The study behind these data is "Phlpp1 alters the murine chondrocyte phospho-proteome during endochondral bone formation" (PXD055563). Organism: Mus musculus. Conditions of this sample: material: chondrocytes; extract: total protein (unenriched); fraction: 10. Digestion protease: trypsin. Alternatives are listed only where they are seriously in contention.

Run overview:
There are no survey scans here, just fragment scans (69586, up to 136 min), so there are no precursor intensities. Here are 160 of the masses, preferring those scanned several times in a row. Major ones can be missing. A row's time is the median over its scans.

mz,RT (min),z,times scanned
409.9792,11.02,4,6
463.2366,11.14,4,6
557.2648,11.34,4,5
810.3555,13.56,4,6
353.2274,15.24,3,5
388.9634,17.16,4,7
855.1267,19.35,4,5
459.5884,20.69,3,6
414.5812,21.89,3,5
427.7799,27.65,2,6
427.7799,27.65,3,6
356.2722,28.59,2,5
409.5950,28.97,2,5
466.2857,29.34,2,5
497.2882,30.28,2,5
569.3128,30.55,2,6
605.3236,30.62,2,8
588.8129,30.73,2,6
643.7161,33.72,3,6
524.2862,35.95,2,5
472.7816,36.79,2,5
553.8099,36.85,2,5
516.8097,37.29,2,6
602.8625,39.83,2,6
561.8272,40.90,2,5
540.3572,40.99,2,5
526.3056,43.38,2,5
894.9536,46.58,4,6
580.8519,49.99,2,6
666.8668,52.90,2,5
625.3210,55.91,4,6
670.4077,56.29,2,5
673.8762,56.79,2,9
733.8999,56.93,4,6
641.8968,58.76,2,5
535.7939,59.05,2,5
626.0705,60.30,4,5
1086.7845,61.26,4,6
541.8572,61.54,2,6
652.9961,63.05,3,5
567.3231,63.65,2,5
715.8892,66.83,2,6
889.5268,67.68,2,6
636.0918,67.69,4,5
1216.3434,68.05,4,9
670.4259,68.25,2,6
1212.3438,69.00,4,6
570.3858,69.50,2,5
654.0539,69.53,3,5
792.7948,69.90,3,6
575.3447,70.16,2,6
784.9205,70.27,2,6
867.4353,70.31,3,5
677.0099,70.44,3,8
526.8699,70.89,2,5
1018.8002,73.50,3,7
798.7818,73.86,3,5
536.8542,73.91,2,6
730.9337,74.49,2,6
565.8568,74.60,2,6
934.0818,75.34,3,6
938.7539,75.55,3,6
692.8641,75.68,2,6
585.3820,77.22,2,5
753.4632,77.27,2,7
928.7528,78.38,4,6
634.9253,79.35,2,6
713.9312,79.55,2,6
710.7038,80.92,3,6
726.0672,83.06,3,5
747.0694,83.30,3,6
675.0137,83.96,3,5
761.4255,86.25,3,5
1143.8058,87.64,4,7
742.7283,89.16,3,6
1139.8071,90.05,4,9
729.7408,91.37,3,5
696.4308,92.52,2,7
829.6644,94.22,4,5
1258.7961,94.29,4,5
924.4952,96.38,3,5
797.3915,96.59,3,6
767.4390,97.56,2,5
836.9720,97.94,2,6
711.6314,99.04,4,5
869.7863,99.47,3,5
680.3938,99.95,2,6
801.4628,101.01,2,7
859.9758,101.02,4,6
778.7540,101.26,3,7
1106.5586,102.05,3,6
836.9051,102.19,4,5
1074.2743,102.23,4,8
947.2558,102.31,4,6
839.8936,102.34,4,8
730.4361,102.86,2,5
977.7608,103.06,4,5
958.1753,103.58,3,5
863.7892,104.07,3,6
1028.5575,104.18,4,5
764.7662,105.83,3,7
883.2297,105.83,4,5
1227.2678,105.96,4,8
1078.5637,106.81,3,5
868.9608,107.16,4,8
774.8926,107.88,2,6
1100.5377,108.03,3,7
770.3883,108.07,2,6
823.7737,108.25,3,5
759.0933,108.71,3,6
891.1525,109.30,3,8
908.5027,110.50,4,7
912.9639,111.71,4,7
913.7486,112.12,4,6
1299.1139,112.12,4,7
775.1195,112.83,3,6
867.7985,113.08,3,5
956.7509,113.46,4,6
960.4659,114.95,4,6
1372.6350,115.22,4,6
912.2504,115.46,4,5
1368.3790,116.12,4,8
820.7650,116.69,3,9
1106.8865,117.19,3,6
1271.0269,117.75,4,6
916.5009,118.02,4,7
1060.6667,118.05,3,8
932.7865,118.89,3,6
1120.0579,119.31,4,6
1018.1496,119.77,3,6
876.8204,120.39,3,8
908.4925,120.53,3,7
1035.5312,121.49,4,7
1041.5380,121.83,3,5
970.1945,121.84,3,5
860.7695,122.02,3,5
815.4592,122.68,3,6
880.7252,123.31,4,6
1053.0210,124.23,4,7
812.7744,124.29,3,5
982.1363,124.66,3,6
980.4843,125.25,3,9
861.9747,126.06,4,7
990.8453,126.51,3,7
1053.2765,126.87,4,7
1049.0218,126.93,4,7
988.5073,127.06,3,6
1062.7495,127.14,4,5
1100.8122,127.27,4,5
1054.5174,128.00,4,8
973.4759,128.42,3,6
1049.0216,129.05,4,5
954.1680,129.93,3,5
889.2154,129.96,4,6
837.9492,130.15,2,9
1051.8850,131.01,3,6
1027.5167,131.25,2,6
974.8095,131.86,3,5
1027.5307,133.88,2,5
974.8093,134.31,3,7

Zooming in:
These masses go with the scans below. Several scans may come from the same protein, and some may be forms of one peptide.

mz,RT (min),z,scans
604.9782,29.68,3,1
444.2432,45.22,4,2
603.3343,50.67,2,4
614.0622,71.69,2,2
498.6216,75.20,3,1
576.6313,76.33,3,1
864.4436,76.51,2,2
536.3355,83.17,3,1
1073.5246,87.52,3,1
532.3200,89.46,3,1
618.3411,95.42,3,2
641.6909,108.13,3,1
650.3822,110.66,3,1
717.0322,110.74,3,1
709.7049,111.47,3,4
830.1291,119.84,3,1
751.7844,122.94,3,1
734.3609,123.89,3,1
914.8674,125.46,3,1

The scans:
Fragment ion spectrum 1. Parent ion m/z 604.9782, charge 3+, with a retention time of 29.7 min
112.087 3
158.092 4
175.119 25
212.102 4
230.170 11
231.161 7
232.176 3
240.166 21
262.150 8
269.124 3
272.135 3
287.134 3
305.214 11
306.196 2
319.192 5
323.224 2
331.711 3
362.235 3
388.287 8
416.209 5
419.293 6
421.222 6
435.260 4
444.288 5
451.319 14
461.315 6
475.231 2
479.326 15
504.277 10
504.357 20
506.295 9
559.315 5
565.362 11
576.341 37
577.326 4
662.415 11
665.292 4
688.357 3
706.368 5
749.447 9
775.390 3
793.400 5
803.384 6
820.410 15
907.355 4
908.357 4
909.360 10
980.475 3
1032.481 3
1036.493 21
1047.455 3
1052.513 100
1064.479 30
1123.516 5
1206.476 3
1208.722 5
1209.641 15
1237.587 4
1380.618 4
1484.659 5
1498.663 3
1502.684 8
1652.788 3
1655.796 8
Identified fragments:
- y1+, 451.32
- y2+, 565.36
- y3+, 662.42
- y3++, 331.71
- y4+, 749.45
- y8+, 1237.59
- b1+, 461.32
- b1++, 231.16
- b2+, 576.34
- b4+, 820.41
- b5++, 475.23
- b6+, 1064.48
- b2-NH3+, 559.32
- b3-NH3+, 688.36
- b4-NH3+, 803.38
- b6-NH3+, 1047.46
- imm R-NH3, 112.09
- cleaved tag, 305.21
Top hit: [TMTpro]-RN[Deamidated]EDEDSPNK[TMTpro] (99%)
Source protein: Large ribosomal subunit protein eL31 (Rpl31, P62900)

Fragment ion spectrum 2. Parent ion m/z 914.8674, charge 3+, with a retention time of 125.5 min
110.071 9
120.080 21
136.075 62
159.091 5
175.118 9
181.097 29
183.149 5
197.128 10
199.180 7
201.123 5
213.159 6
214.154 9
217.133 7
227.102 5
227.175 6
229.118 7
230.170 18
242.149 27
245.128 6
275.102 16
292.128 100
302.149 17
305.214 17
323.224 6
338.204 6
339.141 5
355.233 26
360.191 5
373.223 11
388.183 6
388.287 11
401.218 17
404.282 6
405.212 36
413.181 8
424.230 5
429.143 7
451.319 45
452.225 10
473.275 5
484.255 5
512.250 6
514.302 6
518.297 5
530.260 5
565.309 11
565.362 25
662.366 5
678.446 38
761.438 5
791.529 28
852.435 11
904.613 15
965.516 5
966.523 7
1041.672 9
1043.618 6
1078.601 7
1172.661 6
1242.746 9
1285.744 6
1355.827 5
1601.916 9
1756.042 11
Identified fragments:
- y1+, 451.32
- y2+, 565.36
- y3+, 678.45
- y4+, 791.53
- y5+, 904.61
- y6+, 1041.67
- y8+, 1242.75
- y9+, 1355.83
- y13+, 1756.04
- b2+, 292.13
- b3+, 405.21
- b4+, 518.30
- b2-NH3+, 275.10
- b3-NH3+, 388.18
- LL-CO internal, 199.18
- IS internal, 201.12
- LV internal, 213.16
- QL-CO internal, 214.15
- PF-CO internal, 217.13
- EP internal, 227.10
- LL internal, 227.18
- VE internal, 229.12
- QL internal, 242.15
- PF internal, 245.13
- PFG internal, 302.15
- SNH internal, 339.14
- QLL internal, 355.23
- PFGV internal, 401.22
- ISNH internal, 452.23
- PFGVI internal, 514.30
- imm H, 110.07
- imm F, 120.08
- imm Y, 136.08
- cleaved tag, 305.21
Top hit: YQLLQLVEPFGVISNHLILNK[TMTpro] (99%)
Source protein: Matrin-3 (Matr3, Q8K310)

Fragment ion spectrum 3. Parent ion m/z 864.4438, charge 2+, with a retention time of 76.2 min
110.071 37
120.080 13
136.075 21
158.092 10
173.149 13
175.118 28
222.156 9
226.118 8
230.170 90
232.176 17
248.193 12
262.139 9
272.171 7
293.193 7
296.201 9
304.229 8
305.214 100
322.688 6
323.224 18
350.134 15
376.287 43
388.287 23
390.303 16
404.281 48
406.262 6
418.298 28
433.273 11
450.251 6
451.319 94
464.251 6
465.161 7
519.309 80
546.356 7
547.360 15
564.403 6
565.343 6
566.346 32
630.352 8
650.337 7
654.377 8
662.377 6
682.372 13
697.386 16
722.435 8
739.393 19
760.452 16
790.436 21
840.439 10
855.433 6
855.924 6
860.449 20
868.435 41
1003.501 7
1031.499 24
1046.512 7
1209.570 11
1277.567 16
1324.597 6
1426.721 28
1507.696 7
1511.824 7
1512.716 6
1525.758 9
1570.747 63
Identified fragments:
- y1+, 451.32
- y2+, 566.35
- y3+, 697.39
- y4+, 860.45
- y6+, 1046.51
- y7+, 1209.57
- y8+, 1324.60
- b1+, 404.28
- b2+, 519.31
- b3+, 682.37
- b4+, 739.39
- b5+, 868.44
- b6+, 1031.50
- b8+, 1277.57
- a1+, 376.29
- a3+, 654.38
- a5+, 840.44
- a6+, 1003.50
- p-H2O++, 855.43
- p-NH3++, 855.92
- YGE internal, 350.13
- DYGE internal, 465.16
- imm Y, 136.08
- cleaved tag, 305.21
Top hit: [TMTpro]-VDYGEYMDK[TMTpro] (99%)
Source protein: Single-stranded DNA-binding protein, mitochondrial (Ssbp1, Q9CYR0)

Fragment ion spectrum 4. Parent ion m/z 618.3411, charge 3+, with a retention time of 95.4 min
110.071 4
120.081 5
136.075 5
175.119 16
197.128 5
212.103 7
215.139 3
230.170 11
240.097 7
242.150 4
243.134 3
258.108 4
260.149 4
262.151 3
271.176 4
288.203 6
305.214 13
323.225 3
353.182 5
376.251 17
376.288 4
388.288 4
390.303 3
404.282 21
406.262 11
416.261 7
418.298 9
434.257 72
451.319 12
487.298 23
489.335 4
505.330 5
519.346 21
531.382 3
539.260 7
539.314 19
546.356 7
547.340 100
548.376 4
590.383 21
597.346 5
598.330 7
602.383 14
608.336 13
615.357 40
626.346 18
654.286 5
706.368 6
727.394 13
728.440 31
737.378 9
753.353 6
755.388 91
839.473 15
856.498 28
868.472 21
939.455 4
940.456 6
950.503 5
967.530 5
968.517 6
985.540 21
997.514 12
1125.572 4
Identified fragments:
- y1+, 175.12
- y2+, 288.20
- y3+, 416.26
- y4+, 487.30
- y5+, 615.36
- y6+, 728.44
- y7+, 856.50
- y8+, 985.54
- b1+, 376.25
- b2+, 539.31
- b3+, 626.35
- b4+, 755.39
- b5+, 868.47
- b6+, 997.51
- b7+, 1125.57
- y2-NH3+, 271.18
- y5-NH3+, 598.33
- y7-NH3+, 839.47
- y8-H2O+, 967.53
- y8-NH3+, 968.52
- b3-H2O+, 608.34
- b4-H2O+, 737.38
- a4+, 727.39
- EI-CO internal, 215.14
- EQ-H2O internal, 240.10
- QL internal, 242.15
- EI internal, 243.13
- EQ internal, 258.11
- imm Y, 136.08
- cleaved tag, 305.21
Top hit: [TMTpro]-AYSEIEQLQAQIR (99%)
Source protein: Hexosyltransferase (mKIAA1402, Q80TE1)

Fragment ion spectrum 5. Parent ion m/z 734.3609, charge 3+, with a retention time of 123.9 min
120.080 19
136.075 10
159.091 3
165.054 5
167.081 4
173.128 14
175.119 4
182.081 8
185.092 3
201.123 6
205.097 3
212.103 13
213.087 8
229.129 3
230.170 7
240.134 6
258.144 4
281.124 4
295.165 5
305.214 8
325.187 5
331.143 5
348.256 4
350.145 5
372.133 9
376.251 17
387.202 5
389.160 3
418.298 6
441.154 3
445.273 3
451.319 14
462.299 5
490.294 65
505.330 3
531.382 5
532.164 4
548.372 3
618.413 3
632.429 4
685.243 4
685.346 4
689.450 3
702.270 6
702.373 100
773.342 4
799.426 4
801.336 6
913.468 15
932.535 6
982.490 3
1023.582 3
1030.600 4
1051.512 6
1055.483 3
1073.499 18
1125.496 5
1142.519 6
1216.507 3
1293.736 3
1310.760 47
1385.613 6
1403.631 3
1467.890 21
Identified fragments:
- y1+, 182.08
- y2+, 295.17
- b1+, 376.25
- b2+, 490.29
- b4+, 702.37
- b5+, 799.43
- b6+, 913.47
- b7+, 1073.50
- b10+, 1403.63
- b4-NH3+, 685.35
- b7-H2O+, 1055.48
- b8-NH3+, 1216.51
- b10-H2O+, 1385.61
- a1+, 348.26
- a2+, 462.30
- LS-CO internal, 173.13
- PD-CO internal, 185.09
- LS internal, 201.12
- FG internal, 205.10
- NP internal, 212.10
- PD internal, 213.09
- GLS-H2O internal, 240.13
- GLS internal, 258.14
- C[Carbamidomethyl]LG internal, 331.14
- PNC[Carbamidomethyl] internal, 372.13
- PNC[Carbamidomethyl]C[Carbamidomethyl] internal, 532.16
- PNC[Carbamidomethyl]C[Carbamidomethyl]LG internal, 702.27
- imm F, 120.08
- imm Y, 136.08
- cleaved tag, 305.21
Top hit: [TMTpro]-ANPDPNC[Carbamidomethyl]C[Carbamidomethyl]LGVFGLSLY (99%)
Source protein: Transformer-2 protein homolog beta (Tra2b, P62996)

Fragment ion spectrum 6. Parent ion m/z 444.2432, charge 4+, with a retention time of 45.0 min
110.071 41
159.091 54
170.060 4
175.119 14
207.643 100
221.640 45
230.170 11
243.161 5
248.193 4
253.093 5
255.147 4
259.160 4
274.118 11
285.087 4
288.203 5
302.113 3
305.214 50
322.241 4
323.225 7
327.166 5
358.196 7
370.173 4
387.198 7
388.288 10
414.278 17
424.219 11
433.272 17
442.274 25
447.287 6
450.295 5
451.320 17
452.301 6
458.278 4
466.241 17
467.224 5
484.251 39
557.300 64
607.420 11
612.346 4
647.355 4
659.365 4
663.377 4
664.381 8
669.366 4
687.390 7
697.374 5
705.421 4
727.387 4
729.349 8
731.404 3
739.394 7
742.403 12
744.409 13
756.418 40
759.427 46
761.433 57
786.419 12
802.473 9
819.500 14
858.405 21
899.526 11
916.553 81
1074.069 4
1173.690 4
Identified fragments:
- y1+, 451.32
- y2+, 607.42
- y4+, 819.50
- y5+, 916.55
- b1+, 442.27
- b1++, 221.64
- b2+, 557.30
- b4+, 858.41
- y3-NH3+, 705.42
- y4-NH3+, 802.47
- y5-NH3+, 899.53
- a1+, 414.28
- PPDR internal, 466.24
- imm H, 110.07
- imm W, 159.09
- cleaved tag, 305.21
Top hit: [TMTpro]-HDWDPPDRK[TMTpro] (99%)
Source protein: Sorbin and SH3 domain-containing protein 2 (Sorbs2, Q3UTJ2)

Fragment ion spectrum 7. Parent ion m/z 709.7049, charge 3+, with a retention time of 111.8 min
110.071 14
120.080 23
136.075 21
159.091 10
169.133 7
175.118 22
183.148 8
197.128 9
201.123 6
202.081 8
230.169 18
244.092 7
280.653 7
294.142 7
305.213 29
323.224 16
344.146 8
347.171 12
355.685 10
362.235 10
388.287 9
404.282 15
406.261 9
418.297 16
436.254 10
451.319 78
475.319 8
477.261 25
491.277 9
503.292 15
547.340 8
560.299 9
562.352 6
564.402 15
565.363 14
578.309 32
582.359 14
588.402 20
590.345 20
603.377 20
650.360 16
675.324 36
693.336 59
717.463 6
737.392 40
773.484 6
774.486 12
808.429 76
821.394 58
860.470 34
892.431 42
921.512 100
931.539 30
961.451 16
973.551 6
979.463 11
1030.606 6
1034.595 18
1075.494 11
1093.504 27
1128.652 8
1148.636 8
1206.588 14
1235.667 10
Identified fragments:
- y1+, 175.12
- y5+, 503.29
- y6+, 650.36
- y7+, 737.39
- y8+, 808.43
- y9+, 921.51
- y10+, 1034.60
- y11+, 1148.64
- y12+, 1235.67
- b1+, 362.24
- b2+, 477.26
- b3+, 578.31
- b4+, 693.34
- b5+, 821.39
- b6+, 892.43
- b7+, 979.46
- b8+, 1093.50
- b9+, 1206.59
- b3-H2O+, 560.30
- b4-H2O+, 675.32
- b7-H2O+, 961.45
- b8-H2O+, 1075.49
- LS internal, 201.12
- SN internal, 202.08
- DQ internal, 244.09
- imm F, 120.08
- cleaved tag, 305.21
Top hit: [TMTpro]-GDTDQASNILASFGLSAR (99%)
Source protein: Matrin-3 (Matr3, Q8K310)

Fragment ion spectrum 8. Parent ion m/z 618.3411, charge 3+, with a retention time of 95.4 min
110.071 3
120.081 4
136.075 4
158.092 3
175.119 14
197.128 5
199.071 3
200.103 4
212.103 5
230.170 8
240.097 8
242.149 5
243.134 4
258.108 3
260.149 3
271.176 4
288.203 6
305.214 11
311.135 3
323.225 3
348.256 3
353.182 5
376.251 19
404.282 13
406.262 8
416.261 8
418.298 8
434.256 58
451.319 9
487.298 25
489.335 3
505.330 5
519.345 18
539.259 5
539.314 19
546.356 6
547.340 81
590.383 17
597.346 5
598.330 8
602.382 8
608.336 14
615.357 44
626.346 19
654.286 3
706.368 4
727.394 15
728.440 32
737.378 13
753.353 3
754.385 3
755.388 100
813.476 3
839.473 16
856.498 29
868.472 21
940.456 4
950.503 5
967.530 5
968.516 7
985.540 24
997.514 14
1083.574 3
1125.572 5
The same precursor as scan 4 and at about the same time. Recurring here: that scan's y1+, y2+, y3+, y4+, y5+, y6+, y7+ and y8+.
Identified fragments:
- y1+, 175.12
- y2+, 288.20
- y3+, 416.26
- y4+, 487.30
- y5+, 615.36
- y6+, 728.44
- y7+, 856.50
- y8+, 985.54
- b1+, 376.25
- b2+, 539.31
- b3+, 626.35
- b4+, 755.39
- b5+, 868.47
- b6+, 997.51
- b7+, 1125.57
- y1-NH3+, 158.09
- y2-NH3+, 271.18
- y5-NH3+, 598.33
- y7-NH3+, 839.47
- y8-H2O+, 967.53
- y8-NH3+, 968.52
- b3-H2O+, 608.34
- b4-H2O+, 737.38
- a1+, 348.26
- a4+, 727.39
- QA internal, 200.10
- EQ-H2O internal, 240.10
- QL internal, 242.15
- EI internal, 243.13
- EQ internal, 258.11
- imm Y, 136.08
- cleaved tag, 305.21
Top hit: [TMTpro]-AYSEIEQLQAQIR (99%)
Source protein: Hexosyltransferase (mKIAA1402, Q80TE1)

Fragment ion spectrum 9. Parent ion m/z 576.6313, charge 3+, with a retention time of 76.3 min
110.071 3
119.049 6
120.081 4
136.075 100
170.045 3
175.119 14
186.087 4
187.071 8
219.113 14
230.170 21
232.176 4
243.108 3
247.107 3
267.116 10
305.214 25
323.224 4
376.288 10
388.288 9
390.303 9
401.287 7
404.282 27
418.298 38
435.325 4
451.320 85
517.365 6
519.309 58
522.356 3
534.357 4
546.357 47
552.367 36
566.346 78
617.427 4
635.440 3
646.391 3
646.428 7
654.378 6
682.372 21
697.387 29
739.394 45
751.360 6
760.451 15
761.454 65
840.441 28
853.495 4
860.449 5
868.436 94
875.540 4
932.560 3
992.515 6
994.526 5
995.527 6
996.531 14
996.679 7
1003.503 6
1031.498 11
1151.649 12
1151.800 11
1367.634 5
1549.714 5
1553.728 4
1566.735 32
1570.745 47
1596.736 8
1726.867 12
The same neutral mass as scan 3, in a different charge state and at about the same time. Shared peaks include scan 3's b3+, b4+, b5+, b6+, y1+, y2+, y3+ and y4+.
Identified fragments:
- y1+, 451.32
- y2+, 566.35
- y3+, 697.39
- y4+, 860.45
- b1+, 404.28
- b2+, 519.31
- b3+, 682.37
- b4+, 739.39
- b5+, 868.44
- b6+, 1031.50
- a1+, 376.29
- a3+, 654.38
- a5+, 840.44
- a6+, 1003.50
- GE internal, 187.07
- imm Y, 136.08
- cleaved tag, 305.21
Top hit: [TMTpro]-VDYGEYMDK[TMTpro] (99%)
Source protein: Single-stranded DNA-binding protein, mitochondrial (Ssbp1, Q9CYR0)

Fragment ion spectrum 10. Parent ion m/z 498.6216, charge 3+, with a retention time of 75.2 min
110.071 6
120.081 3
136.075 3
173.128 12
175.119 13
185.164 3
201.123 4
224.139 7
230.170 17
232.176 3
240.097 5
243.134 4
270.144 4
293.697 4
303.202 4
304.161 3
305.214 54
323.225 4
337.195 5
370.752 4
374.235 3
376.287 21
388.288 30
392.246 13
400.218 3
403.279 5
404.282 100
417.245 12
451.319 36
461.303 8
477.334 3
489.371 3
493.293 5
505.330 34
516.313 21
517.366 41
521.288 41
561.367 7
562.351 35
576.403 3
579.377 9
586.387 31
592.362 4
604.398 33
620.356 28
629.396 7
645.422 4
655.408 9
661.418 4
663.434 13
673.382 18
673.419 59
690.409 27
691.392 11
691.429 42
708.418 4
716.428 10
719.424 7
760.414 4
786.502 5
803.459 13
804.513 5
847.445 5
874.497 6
Identified fragments:
- y1+, 175.12
- y2+, 304.16
- y3+, 417.25
- y4+, 516.31
- y5+, 629.40
- y6+, 716.43
- y7+, 803.46
- y8+, 874.50
- b1+, 392.25
- b2+, 521.29
- b3+, 620.36
- b4+, 691.39
- y3-NH3+, 400.22
- b4-H2O+, 673.38
- b5-H2O+, 760.41
- b6-H2O+, 847.45
- a2+, 493.29
- a3+, 592.36
- cleaved tag, 305.21
Top hit: [TMTpro]-SEVASSLVLER (99%)
Source protein: Single-stranded DNA-binding protein, mitochondrial (Ssbp1, Q9CYR0)

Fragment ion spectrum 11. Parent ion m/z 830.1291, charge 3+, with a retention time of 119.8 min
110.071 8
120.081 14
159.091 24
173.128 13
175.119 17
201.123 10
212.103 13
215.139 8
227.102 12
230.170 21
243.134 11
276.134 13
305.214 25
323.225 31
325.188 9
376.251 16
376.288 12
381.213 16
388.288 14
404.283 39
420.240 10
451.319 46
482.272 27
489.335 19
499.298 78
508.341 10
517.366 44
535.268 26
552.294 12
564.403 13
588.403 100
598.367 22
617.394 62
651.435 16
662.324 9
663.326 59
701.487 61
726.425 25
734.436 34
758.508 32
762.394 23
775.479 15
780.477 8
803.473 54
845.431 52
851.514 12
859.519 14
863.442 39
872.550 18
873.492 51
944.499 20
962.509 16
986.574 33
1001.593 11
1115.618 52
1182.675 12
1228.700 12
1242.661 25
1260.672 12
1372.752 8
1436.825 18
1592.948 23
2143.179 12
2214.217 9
Identified fragments:
- y1+, 175.12
- y4+, 499.30
- y5+, 598.37
- y6+, 726.43
- y7+, 873.49
- y8+, 986.57
- y9+, 1115.62
- y10+, 1228.70
- y12+, 1372.75
- b1+, 404.28
- b2+, 517.37
- b3+, 588.40
- b4+, 701.49
- b5+, 758.51
- b6+, 872.55
- b7+, 1001.59
- b10+, 1260.67
- y4-NH3+, 482.27
- b10-H2O+, 1242.66
- a1+, 376.29
- SI-CO internal, 173.13
- SI internal, 201.12
- PN internal, 212.10
- IE-CO internal, 215.14
- IE internal, 243.13
- FQ internal, 276.13
- QVP internal, 325.19
- imm F, 120.08
- cleaved tag, 305.21
Top hit: [TMTpro]-VLALGNEDGSIEIFQVPNLR (99%)
Source protein: Gem-associated protein 5 (Gemin5, Q8BX17)

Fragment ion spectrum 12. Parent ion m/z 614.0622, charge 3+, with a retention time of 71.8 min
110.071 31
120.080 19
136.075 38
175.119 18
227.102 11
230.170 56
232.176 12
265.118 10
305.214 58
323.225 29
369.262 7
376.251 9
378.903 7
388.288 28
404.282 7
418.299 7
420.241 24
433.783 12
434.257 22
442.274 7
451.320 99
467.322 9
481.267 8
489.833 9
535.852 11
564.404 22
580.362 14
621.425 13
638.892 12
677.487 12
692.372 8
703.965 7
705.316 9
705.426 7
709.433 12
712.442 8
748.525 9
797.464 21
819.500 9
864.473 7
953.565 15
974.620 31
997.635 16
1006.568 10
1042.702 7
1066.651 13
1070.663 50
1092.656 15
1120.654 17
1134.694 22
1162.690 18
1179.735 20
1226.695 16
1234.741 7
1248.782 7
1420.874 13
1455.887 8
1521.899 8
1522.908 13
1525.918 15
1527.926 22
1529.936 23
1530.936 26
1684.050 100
Identified fragments:
- y1+, 451.32
- y2+, 564.40
- y3+, 677.49
- y4+, 748.53
- y6+, 974.62
- y7++, 703.97
- b1+, 434.26
- b2++, 433.78
- b4+, 1092.66
- b6++, 638.89
- cleaved tag, 305.21
Top hit: [TMTpro]-EK[TMTpro]PEALLK[TMTpro] (99%)
Source protein: Gem-associated protein 5 (Gemin5, Q8BX17)

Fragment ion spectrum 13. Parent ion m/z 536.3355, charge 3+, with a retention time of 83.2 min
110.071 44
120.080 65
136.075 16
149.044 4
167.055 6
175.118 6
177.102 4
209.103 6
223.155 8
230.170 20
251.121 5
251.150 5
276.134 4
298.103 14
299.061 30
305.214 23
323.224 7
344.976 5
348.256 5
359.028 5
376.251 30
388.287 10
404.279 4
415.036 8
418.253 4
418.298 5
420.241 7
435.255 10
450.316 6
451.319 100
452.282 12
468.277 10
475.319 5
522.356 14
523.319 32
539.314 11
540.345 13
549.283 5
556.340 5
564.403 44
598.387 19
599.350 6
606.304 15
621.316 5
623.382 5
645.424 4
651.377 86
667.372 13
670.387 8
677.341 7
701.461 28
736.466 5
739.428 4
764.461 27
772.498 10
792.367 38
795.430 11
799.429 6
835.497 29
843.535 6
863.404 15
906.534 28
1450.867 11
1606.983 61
Identified fragments:
- y1+, 451.32
- y2+, 564.40
- y3+, 701.46
- y4+, 772.50
- y5+, 843.54
- b1+, 376.25
- b2+, 523.32
- b3+, 651.38
- b4+, 764.46
- b5+, 835.50
- b6+, 906.53
- a1+, 348.26
- a3+, 623.38
- a4+, 736.47
- p+, 1606.98
- AH internal, 209.10
- HL-CO internal, 223.16
- HL internal, 251.15
- FQ internal, 276.13
- imm H, 110.07
- imm F, 120.08
- cleaved tag, 305.21
Top hit: [TMTpro]-AFQIAAHLK[TMTpro] (99%)
Source protein: Isoform 2 of Inhibitor of nuclear factor kappa-B kinase-interacting protein (Ikbip, Q9DBZ1-2)

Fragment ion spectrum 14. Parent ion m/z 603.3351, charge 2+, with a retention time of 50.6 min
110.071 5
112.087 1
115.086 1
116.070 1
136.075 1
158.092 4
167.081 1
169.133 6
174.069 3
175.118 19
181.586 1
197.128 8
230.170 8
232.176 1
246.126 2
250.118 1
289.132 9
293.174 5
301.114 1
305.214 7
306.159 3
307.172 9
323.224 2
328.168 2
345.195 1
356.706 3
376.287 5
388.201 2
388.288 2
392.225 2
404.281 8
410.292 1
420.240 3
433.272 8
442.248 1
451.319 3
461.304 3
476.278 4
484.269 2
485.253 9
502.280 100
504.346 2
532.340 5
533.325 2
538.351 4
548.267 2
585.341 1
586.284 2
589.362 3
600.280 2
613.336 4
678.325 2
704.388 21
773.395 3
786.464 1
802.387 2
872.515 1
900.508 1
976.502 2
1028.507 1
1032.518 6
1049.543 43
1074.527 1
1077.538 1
Identified fragments:
- y1+, 175.12
- y2+, 306.16
- y4+, 502.28
- y7+, 802.39
- b1+, 404.28
- b2+, 461.30
- b3+, 589.36
- b4+, 704.39
- b6+, 900.51
- y1-NH3+, 158.09
- y2-NH3+, 289.13
- y3-NH3+, 388.20
- y4-H2O+, 484.27
- y4-NH3+, 485.25
- y5-NH3+, 600.28
- a1+, 376.29
- a6+, 872.52
- PV-CO internal, 169.13
- PV internal, 197.13
- GQD internal, 301.11
- PVM internal, 328.17
- imm R-NH3, 112.09
- cleaved tag, 305.21
Top hit: [TMTpro]-VGQDPVMR (99%)
Source protein: Single-stranded DNA-binding protein, mitochondrial (Ssbp1, Q9CYR0)

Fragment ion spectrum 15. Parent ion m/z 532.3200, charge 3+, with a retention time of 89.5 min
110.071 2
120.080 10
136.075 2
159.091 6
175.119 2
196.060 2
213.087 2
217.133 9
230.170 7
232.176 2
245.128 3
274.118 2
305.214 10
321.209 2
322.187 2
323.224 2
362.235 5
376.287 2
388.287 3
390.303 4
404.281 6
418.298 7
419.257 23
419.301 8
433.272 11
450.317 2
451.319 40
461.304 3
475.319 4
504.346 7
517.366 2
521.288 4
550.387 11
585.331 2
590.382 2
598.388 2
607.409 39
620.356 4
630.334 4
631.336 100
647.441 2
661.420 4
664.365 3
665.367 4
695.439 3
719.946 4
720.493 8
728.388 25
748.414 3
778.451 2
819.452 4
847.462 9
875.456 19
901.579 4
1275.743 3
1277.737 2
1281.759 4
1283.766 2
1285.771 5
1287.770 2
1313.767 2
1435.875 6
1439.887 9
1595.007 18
Identified fragments:
- y1+, 451.32
- y2+, 550.39
- y3+, 607.41
- y4+, 720.49
- b1+, 362.24
- b2+, 419.26
- b4+, 631.34
- b5+, 728.39
- b6+, 875.46
- y3-NH3+, 590.38
- a6+, 847.46
- PD internal, 213.09
- PF-CO internal, 217.13
- PF internal, 245.13
- imm F, 120.08
- cleaved tag, 305.21
Top hit: [TMTpro]-GGPDPFLGVK[TMTpro] (99%)
Source protein: Hexosyltransferase (mKIAA1402, Q80TE1)

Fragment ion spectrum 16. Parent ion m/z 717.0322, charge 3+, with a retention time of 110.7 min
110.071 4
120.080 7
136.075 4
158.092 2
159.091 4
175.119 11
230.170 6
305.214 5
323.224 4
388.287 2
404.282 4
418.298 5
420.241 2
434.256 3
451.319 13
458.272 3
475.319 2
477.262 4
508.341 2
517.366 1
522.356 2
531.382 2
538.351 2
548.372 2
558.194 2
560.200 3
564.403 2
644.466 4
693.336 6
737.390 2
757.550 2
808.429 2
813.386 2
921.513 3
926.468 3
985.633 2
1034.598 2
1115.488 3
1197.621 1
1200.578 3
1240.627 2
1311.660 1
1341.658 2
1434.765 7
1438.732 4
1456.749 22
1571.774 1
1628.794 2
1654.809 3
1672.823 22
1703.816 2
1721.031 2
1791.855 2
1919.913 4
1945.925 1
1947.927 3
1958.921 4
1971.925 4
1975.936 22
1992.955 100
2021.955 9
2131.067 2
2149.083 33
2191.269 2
Against scan 7, this peptide measures about 21.98 Da heavier. The peaks in common include that scan's b2+, y1+, y7+, y8+, y9+ and y10+. Moved by the same mass: scan 7's b8+ to 1115.49.
Identified fragments:
- y1+, 175.12
- y7+, 737.39
- y8+, 808.43
- y9+, 921.51
- y10+, 1034.60
- y14+, 1434.77
- y15+, 1571.77
- y16+, 1672.82
- b2+, 477.26
- b8+, 1115.49
- b10+, 1341.66
- b14+, 1703.82
- y1-NH3+, 158.09
- y16-H2O+, 1654.81
- b13-H2O+, 1628.79
- p+, 2149.08
- imm F, 120.08
- cleaved tag, 305.21
Top hit: [TMTpro]-GDTDQASNILASFGLSAR plus a sodium ion in place of a proton (+21.982 Da), site not determined (90%)
Source protein: Matrin-3 (Matr3, Q8K310)

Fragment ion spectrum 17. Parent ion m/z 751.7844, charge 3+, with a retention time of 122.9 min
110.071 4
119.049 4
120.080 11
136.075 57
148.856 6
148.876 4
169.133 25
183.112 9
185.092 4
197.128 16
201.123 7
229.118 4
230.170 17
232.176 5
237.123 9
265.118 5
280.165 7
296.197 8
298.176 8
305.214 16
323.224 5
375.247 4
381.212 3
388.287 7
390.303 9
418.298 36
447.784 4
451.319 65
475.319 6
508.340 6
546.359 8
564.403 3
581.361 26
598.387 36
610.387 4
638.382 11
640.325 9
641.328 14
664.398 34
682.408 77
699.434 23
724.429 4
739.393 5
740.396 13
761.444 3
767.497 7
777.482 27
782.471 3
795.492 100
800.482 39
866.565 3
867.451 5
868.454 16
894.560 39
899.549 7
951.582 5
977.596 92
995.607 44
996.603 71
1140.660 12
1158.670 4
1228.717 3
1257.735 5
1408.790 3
Identified fragments:
- y1+, 451.32
- y2+, 598.39
- y3+, 699.43
- y4+, 800.48
- y5+, 899.55
- y6+, 996.60
- b1+, 418.30
- b2+, 581.36
- b3+, 682.41
- b4+, 795.49
- b5+, 894.56
- b6+, 995.61
- b7+, 1158.67
- b8+, 1257.74
- y4-H2O+, 782.47
- b3-H2O+, 664.40
- b4-H2O+, 777.48
- b6-H2O+, 977.60
- b7-H2O+, 1140.66
- a1+, 390.30
- a4+, 767.50
- a5+, 866.57
- VP-CO internal, 169.13
- VT-H2O internal, 183.11
- VP internal, 197.13
- VT internal, 201.12
- YT-CO internal, 237.12
- YT internal, 265.12
- PVT-H2O internal, 280.17
- VPV internal, 296.20
- PVT internal, 298.18
- imm F, 120.08
- imm Y, 136.08
- cleaved tag, 305.21
Top hit: [TMTpro]-LYTLVTYVPVTTFK[TMTpro] (99%)
Source protein: Large ribosomal subunit protein eL31 (Rpl31, P62900)

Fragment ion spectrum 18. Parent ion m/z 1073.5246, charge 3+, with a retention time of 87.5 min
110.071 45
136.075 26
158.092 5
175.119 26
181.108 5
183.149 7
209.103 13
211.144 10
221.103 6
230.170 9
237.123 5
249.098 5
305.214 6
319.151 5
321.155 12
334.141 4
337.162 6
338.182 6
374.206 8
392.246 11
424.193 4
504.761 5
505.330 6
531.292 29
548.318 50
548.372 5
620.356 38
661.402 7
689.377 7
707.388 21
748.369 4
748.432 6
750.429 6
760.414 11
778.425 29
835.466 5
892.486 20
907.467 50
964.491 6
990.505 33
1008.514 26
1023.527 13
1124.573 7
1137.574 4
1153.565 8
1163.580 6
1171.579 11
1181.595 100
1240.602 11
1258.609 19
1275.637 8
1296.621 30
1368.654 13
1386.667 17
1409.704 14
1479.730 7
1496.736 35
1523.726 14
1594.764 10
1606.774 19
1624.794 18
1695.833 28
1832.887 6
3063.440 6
Identified fragments:
- y1+, 175.12
- y2+, 338.18
- y4+, 548.32
- y5+, 661.40
- y6+, 748.43
- y7+, 835.47
- y8+, 892.49
- y9+, 1023.53
- y10+, 1124.57
- y11+, 1181.60
- y12+, 1296.62
- y13+, 1409.70
- y14+, 1496.74
- y15+, 1624.79
- y16+, 1695.83
- y17+, 1832.89
- b1+, 392.25
- b2+, 505.33
- b3+, 620.36
- b4+, 707.39
- b5+, 778.43
- b6+, 907.47
- b7+, 1008.51
- b8+, 1171.58
- b9+, 1258.61
- b10+, 1386.67
- b11+, 1523.73
- b12+, 1594.76
- y1-NH3+, 158.09
- y2-NH3+, 321.16
- y4-NH3+, 531.29
- y11-H2O+, 1163.58
- y15-H2O+, 1606.77
- b4-H2O+, 689.38
- b5-H2O+, 760.41
- b7-H2O+, 990.51
- b8-H2O+, 1153.57
- b9-H2O+, 1240.60
- b10-H2O+, 1368.65
- a5+, 750.43
- HA-CO internal, 181.11
- IP-CO internal, 183.15
- HA internal, 209.10
- IP internal, 211.14
- QHA internal, 337.16
- PLY internal, 374.21
- SQHA internal, 424.19
- imm H, 110.07
- imm Y, 136.08
- cleaved tag, 305.21
Top hit: [TMTpro]-SLDSAETYSQHAQSLDGTMGSSIPLYR (99%)
Source protein: Sorbin and SH3 domain-containing protein 2 (Sorbs2, Q3UTJ2)

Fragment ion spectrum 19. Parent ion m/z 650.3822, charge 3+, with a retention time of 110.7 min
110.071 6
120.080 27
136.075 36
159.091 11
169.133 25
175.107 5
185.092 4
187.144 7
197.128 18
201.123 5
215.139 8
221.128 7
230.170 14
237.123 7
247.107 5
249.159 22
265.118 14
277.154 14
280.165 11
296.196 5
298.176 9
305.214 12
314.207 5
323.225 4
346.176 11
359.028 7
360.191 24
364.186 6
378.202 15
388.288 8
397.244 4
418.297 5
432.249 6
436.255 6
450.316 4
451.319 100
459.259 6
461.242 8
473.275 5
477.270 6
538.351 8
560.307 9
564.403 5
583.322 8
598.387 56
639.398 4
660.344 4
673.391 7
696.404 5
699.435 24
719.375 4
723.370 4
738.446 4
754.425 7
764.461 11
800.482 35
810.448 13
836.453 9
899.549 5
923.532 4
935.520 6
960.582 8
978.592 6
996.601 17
Compared with scan 17, the neutral mass is about 304.21 Da lighter. The peaks in common include that scan's y1+, y2+, y3+, y4+, y5+ and y6+. Moved by the same mass: that scan's b2+ to 277.15, b3+ to 378.20.
Identified fragments:
- y1+, 451.32
- y2+, 598.39
- y3+, 699.44
- y4+, 800.48
- y5+, 899.55
- y6+, 996.60
- b2+, 277.15
- b3+, 378.20
- y6-H2O+, 978.59
- b3-H2O+, 360.19
- b4-H2O+, 473.28
- b6-H2O+, 673.39
- b7-H2O+, 836.45
- b8-H2O+, 935.52
- a2+, 249.16
- VP-CO internal, 169.13
- TL-CO internal, 187.14
- VP internal, 197.13
- VT internal, 201.12
- TL internal, 215.14
- YT-CO internal, 237.12
- YT-H2O internal, 247.11
- YT internal, 265.12
- PVT-H2O internal, 280.17
- VPV internal, 296.20
- PVT internal, 298.18
- TLV internal, 314.21
- VTY-H2O internal, 346.18
- VTY internal, 364.19
- VPVT internal, 397.24
- YVPV internal, 459.26
- TYVP internal, 461.24
- YTLV internal, 477.27
- imm F, 120.08
- imm Y, 136.08
- cleaved tag, 305.21
Top hit: LYTLVTYVPVTTFK[TMTpro] (99%)
Source protein: Large ribosomal subunit protein eL31 (Rpl31, P62900)

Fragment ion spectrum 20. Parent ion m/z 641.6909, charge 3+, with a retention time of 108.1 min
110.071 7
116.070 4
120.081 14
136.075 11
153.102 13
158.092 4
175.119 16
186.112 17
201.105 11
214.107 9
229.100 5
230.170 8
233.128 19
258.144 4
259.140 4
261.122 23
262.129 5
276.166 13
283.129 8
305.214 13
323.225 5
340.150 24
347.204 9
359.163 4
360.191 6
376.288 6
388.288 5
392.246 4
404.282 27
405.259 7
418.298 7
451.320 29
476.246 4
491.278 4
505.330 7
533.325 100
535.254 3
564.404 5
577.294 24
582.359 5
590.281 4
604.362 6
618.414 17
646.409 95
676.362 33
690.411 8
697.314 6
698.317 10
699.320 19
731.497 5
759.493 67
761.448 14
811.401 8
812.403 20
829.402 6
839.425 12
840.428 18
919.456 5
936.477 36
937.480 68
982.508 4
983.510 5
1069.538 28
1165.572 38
Identified fragments:
- y1+, 175.12
- y2+, 276.17
- y3+, 347.20
- y4+, 476.25
- y5+, 577.29
- y6+, 676.36
- y7+, 839.43
- y8+, 936.48
- b1+, 404.28
- b2+, 533.33
- b3+, 646.41
- b4+, 759.49
- y1-NH3+, 158.09
- y2-NH3+, 259.14
- y8-NH3+, 919.46
- a1+, 376.29
- a2+, 505.33
- a3+, 618.41
- a4+, 731.50
- PM-CO internal, 201.11
- PM internal, 229.10
- PY-CO internal, 233.13
- PY internal, 261.12
- PYV internal, 360.19
- PYVTE internal, 590.28
- imm Y, 136.08
- cleaved tag, 305.21
Top hit: [TMTpro]-VEILPMPYVTEATR (99%)
Source protein: Hexosyltransferase (mKIAA1402, Q80TE1)

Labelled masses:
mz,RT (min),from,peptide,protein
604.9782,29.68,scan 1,[TMTpro]-RN[Deamidated]EDEDSPNK[TMTpro],Rpl31
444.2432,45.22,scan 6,[TMTpro]-HDWDPPDRK[TMTpro],Sorbs2
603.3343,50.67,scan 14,[TMTpro]-VGQDPVMR,Ssbp1
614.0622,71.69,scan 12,[TMTpro]-EK[TMTpro]PEALLK[TMTpro],Gemin5
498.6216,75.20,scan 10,[TMTpro]-SEVASSLVLER,Ssbp1
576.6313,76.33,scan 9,[TMTpro]-VDYGEYMDK[TMTpro],Ssbp1
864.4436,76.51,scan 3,[TMTpro]-VDYGEYMDK[TMTpro],Ssbp1
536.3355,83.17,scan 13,[TMTpro]-AFQIAAHLK[TMTpro],Ikbip
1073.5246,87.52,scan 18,[TMTpro]-SLDSAETYSQHAQSLDGTMGSSIPLYR,Sorbs2
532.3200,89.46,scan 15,[TMTpro]-GGPDPFLGVK[TMTpro],Hexosyltransferase (Q80TE1)
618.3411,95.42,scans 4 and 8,[TMTpro]-AYSEIEQLQAQIR,Hexosyltransferase (Q80TE1)
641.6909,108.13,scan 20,[TMTpro]-VEILPMPYVTEATR,Hexosyltransferase (Q80TE1)
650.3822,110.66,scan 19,LYTLVTYVPVTTFK[TMTpro],Rpl31
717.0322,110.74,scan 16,"[TMTpro]-GDTDQASNILASFGLSAR and a sodium ion in place of a proton (+21.982 Da), position not fixed by the fragments",Matr3
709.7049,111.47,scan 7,[TMTpro]-GDTDQASNILASFGLSAR,Matr3
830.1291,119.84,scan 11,[TMTpro]-VLALGNEDGSIEIFQVPNLR,Gemin5
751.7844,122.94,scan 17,[TMTpro]-LYTLVTYVPVTTFK[TMTpro],Rpl31
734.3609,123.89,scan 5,[TMTpro]-ANPDPNC[Carbamidomethyl]C[Carbamidomethyl]LGVFGLSLY,Tra2b
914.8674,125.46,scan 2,YQLLQLVEPFGVISNHLILNK[TMTpro],Matr3

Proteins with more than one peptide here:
- Scans 1, 17 and 19: 2 peptides of Large ribosomal subunit protein eL31 (Rpl31, P62900). These scans cover residues 92-115 of its 125 residues.
- Scans 2, 7 and 16: 2 peptides of Matrin-3 (Matr3, Q8K310). These scans cover residues 103-120 and 413-433 of its 846 residues.
- Scans 3, 9, 10 and 14: 3 peptides of Single-stranded DNA-binding protein, mitochondrial (Ssbp1, Q9CYR0). These scans cover residues 18-28, 39-46 and 114-122 of its 152 residues.
- Scans 4, 8, 15 and 20: 3 peptides of Hexosyltransferase (mKIAA1402, Q80TE1). These scans cover residues 344-356, 490-503 and 551-560 of its 783 residues.
- Scans 6 and 18: 2 peptides of Sorbin and SH3 domain-containing protein 2 (Sorbs2, Q3UTJ2). These scans cover residues 130-156 and 271-279 of its 1180 residues.
- Scans 11 and 12: 2 peptides of Gem-associated protein 5 (Gemin5, Q8BX17). These scans cover residues 550-569 and 832-839 of its 1502 residues.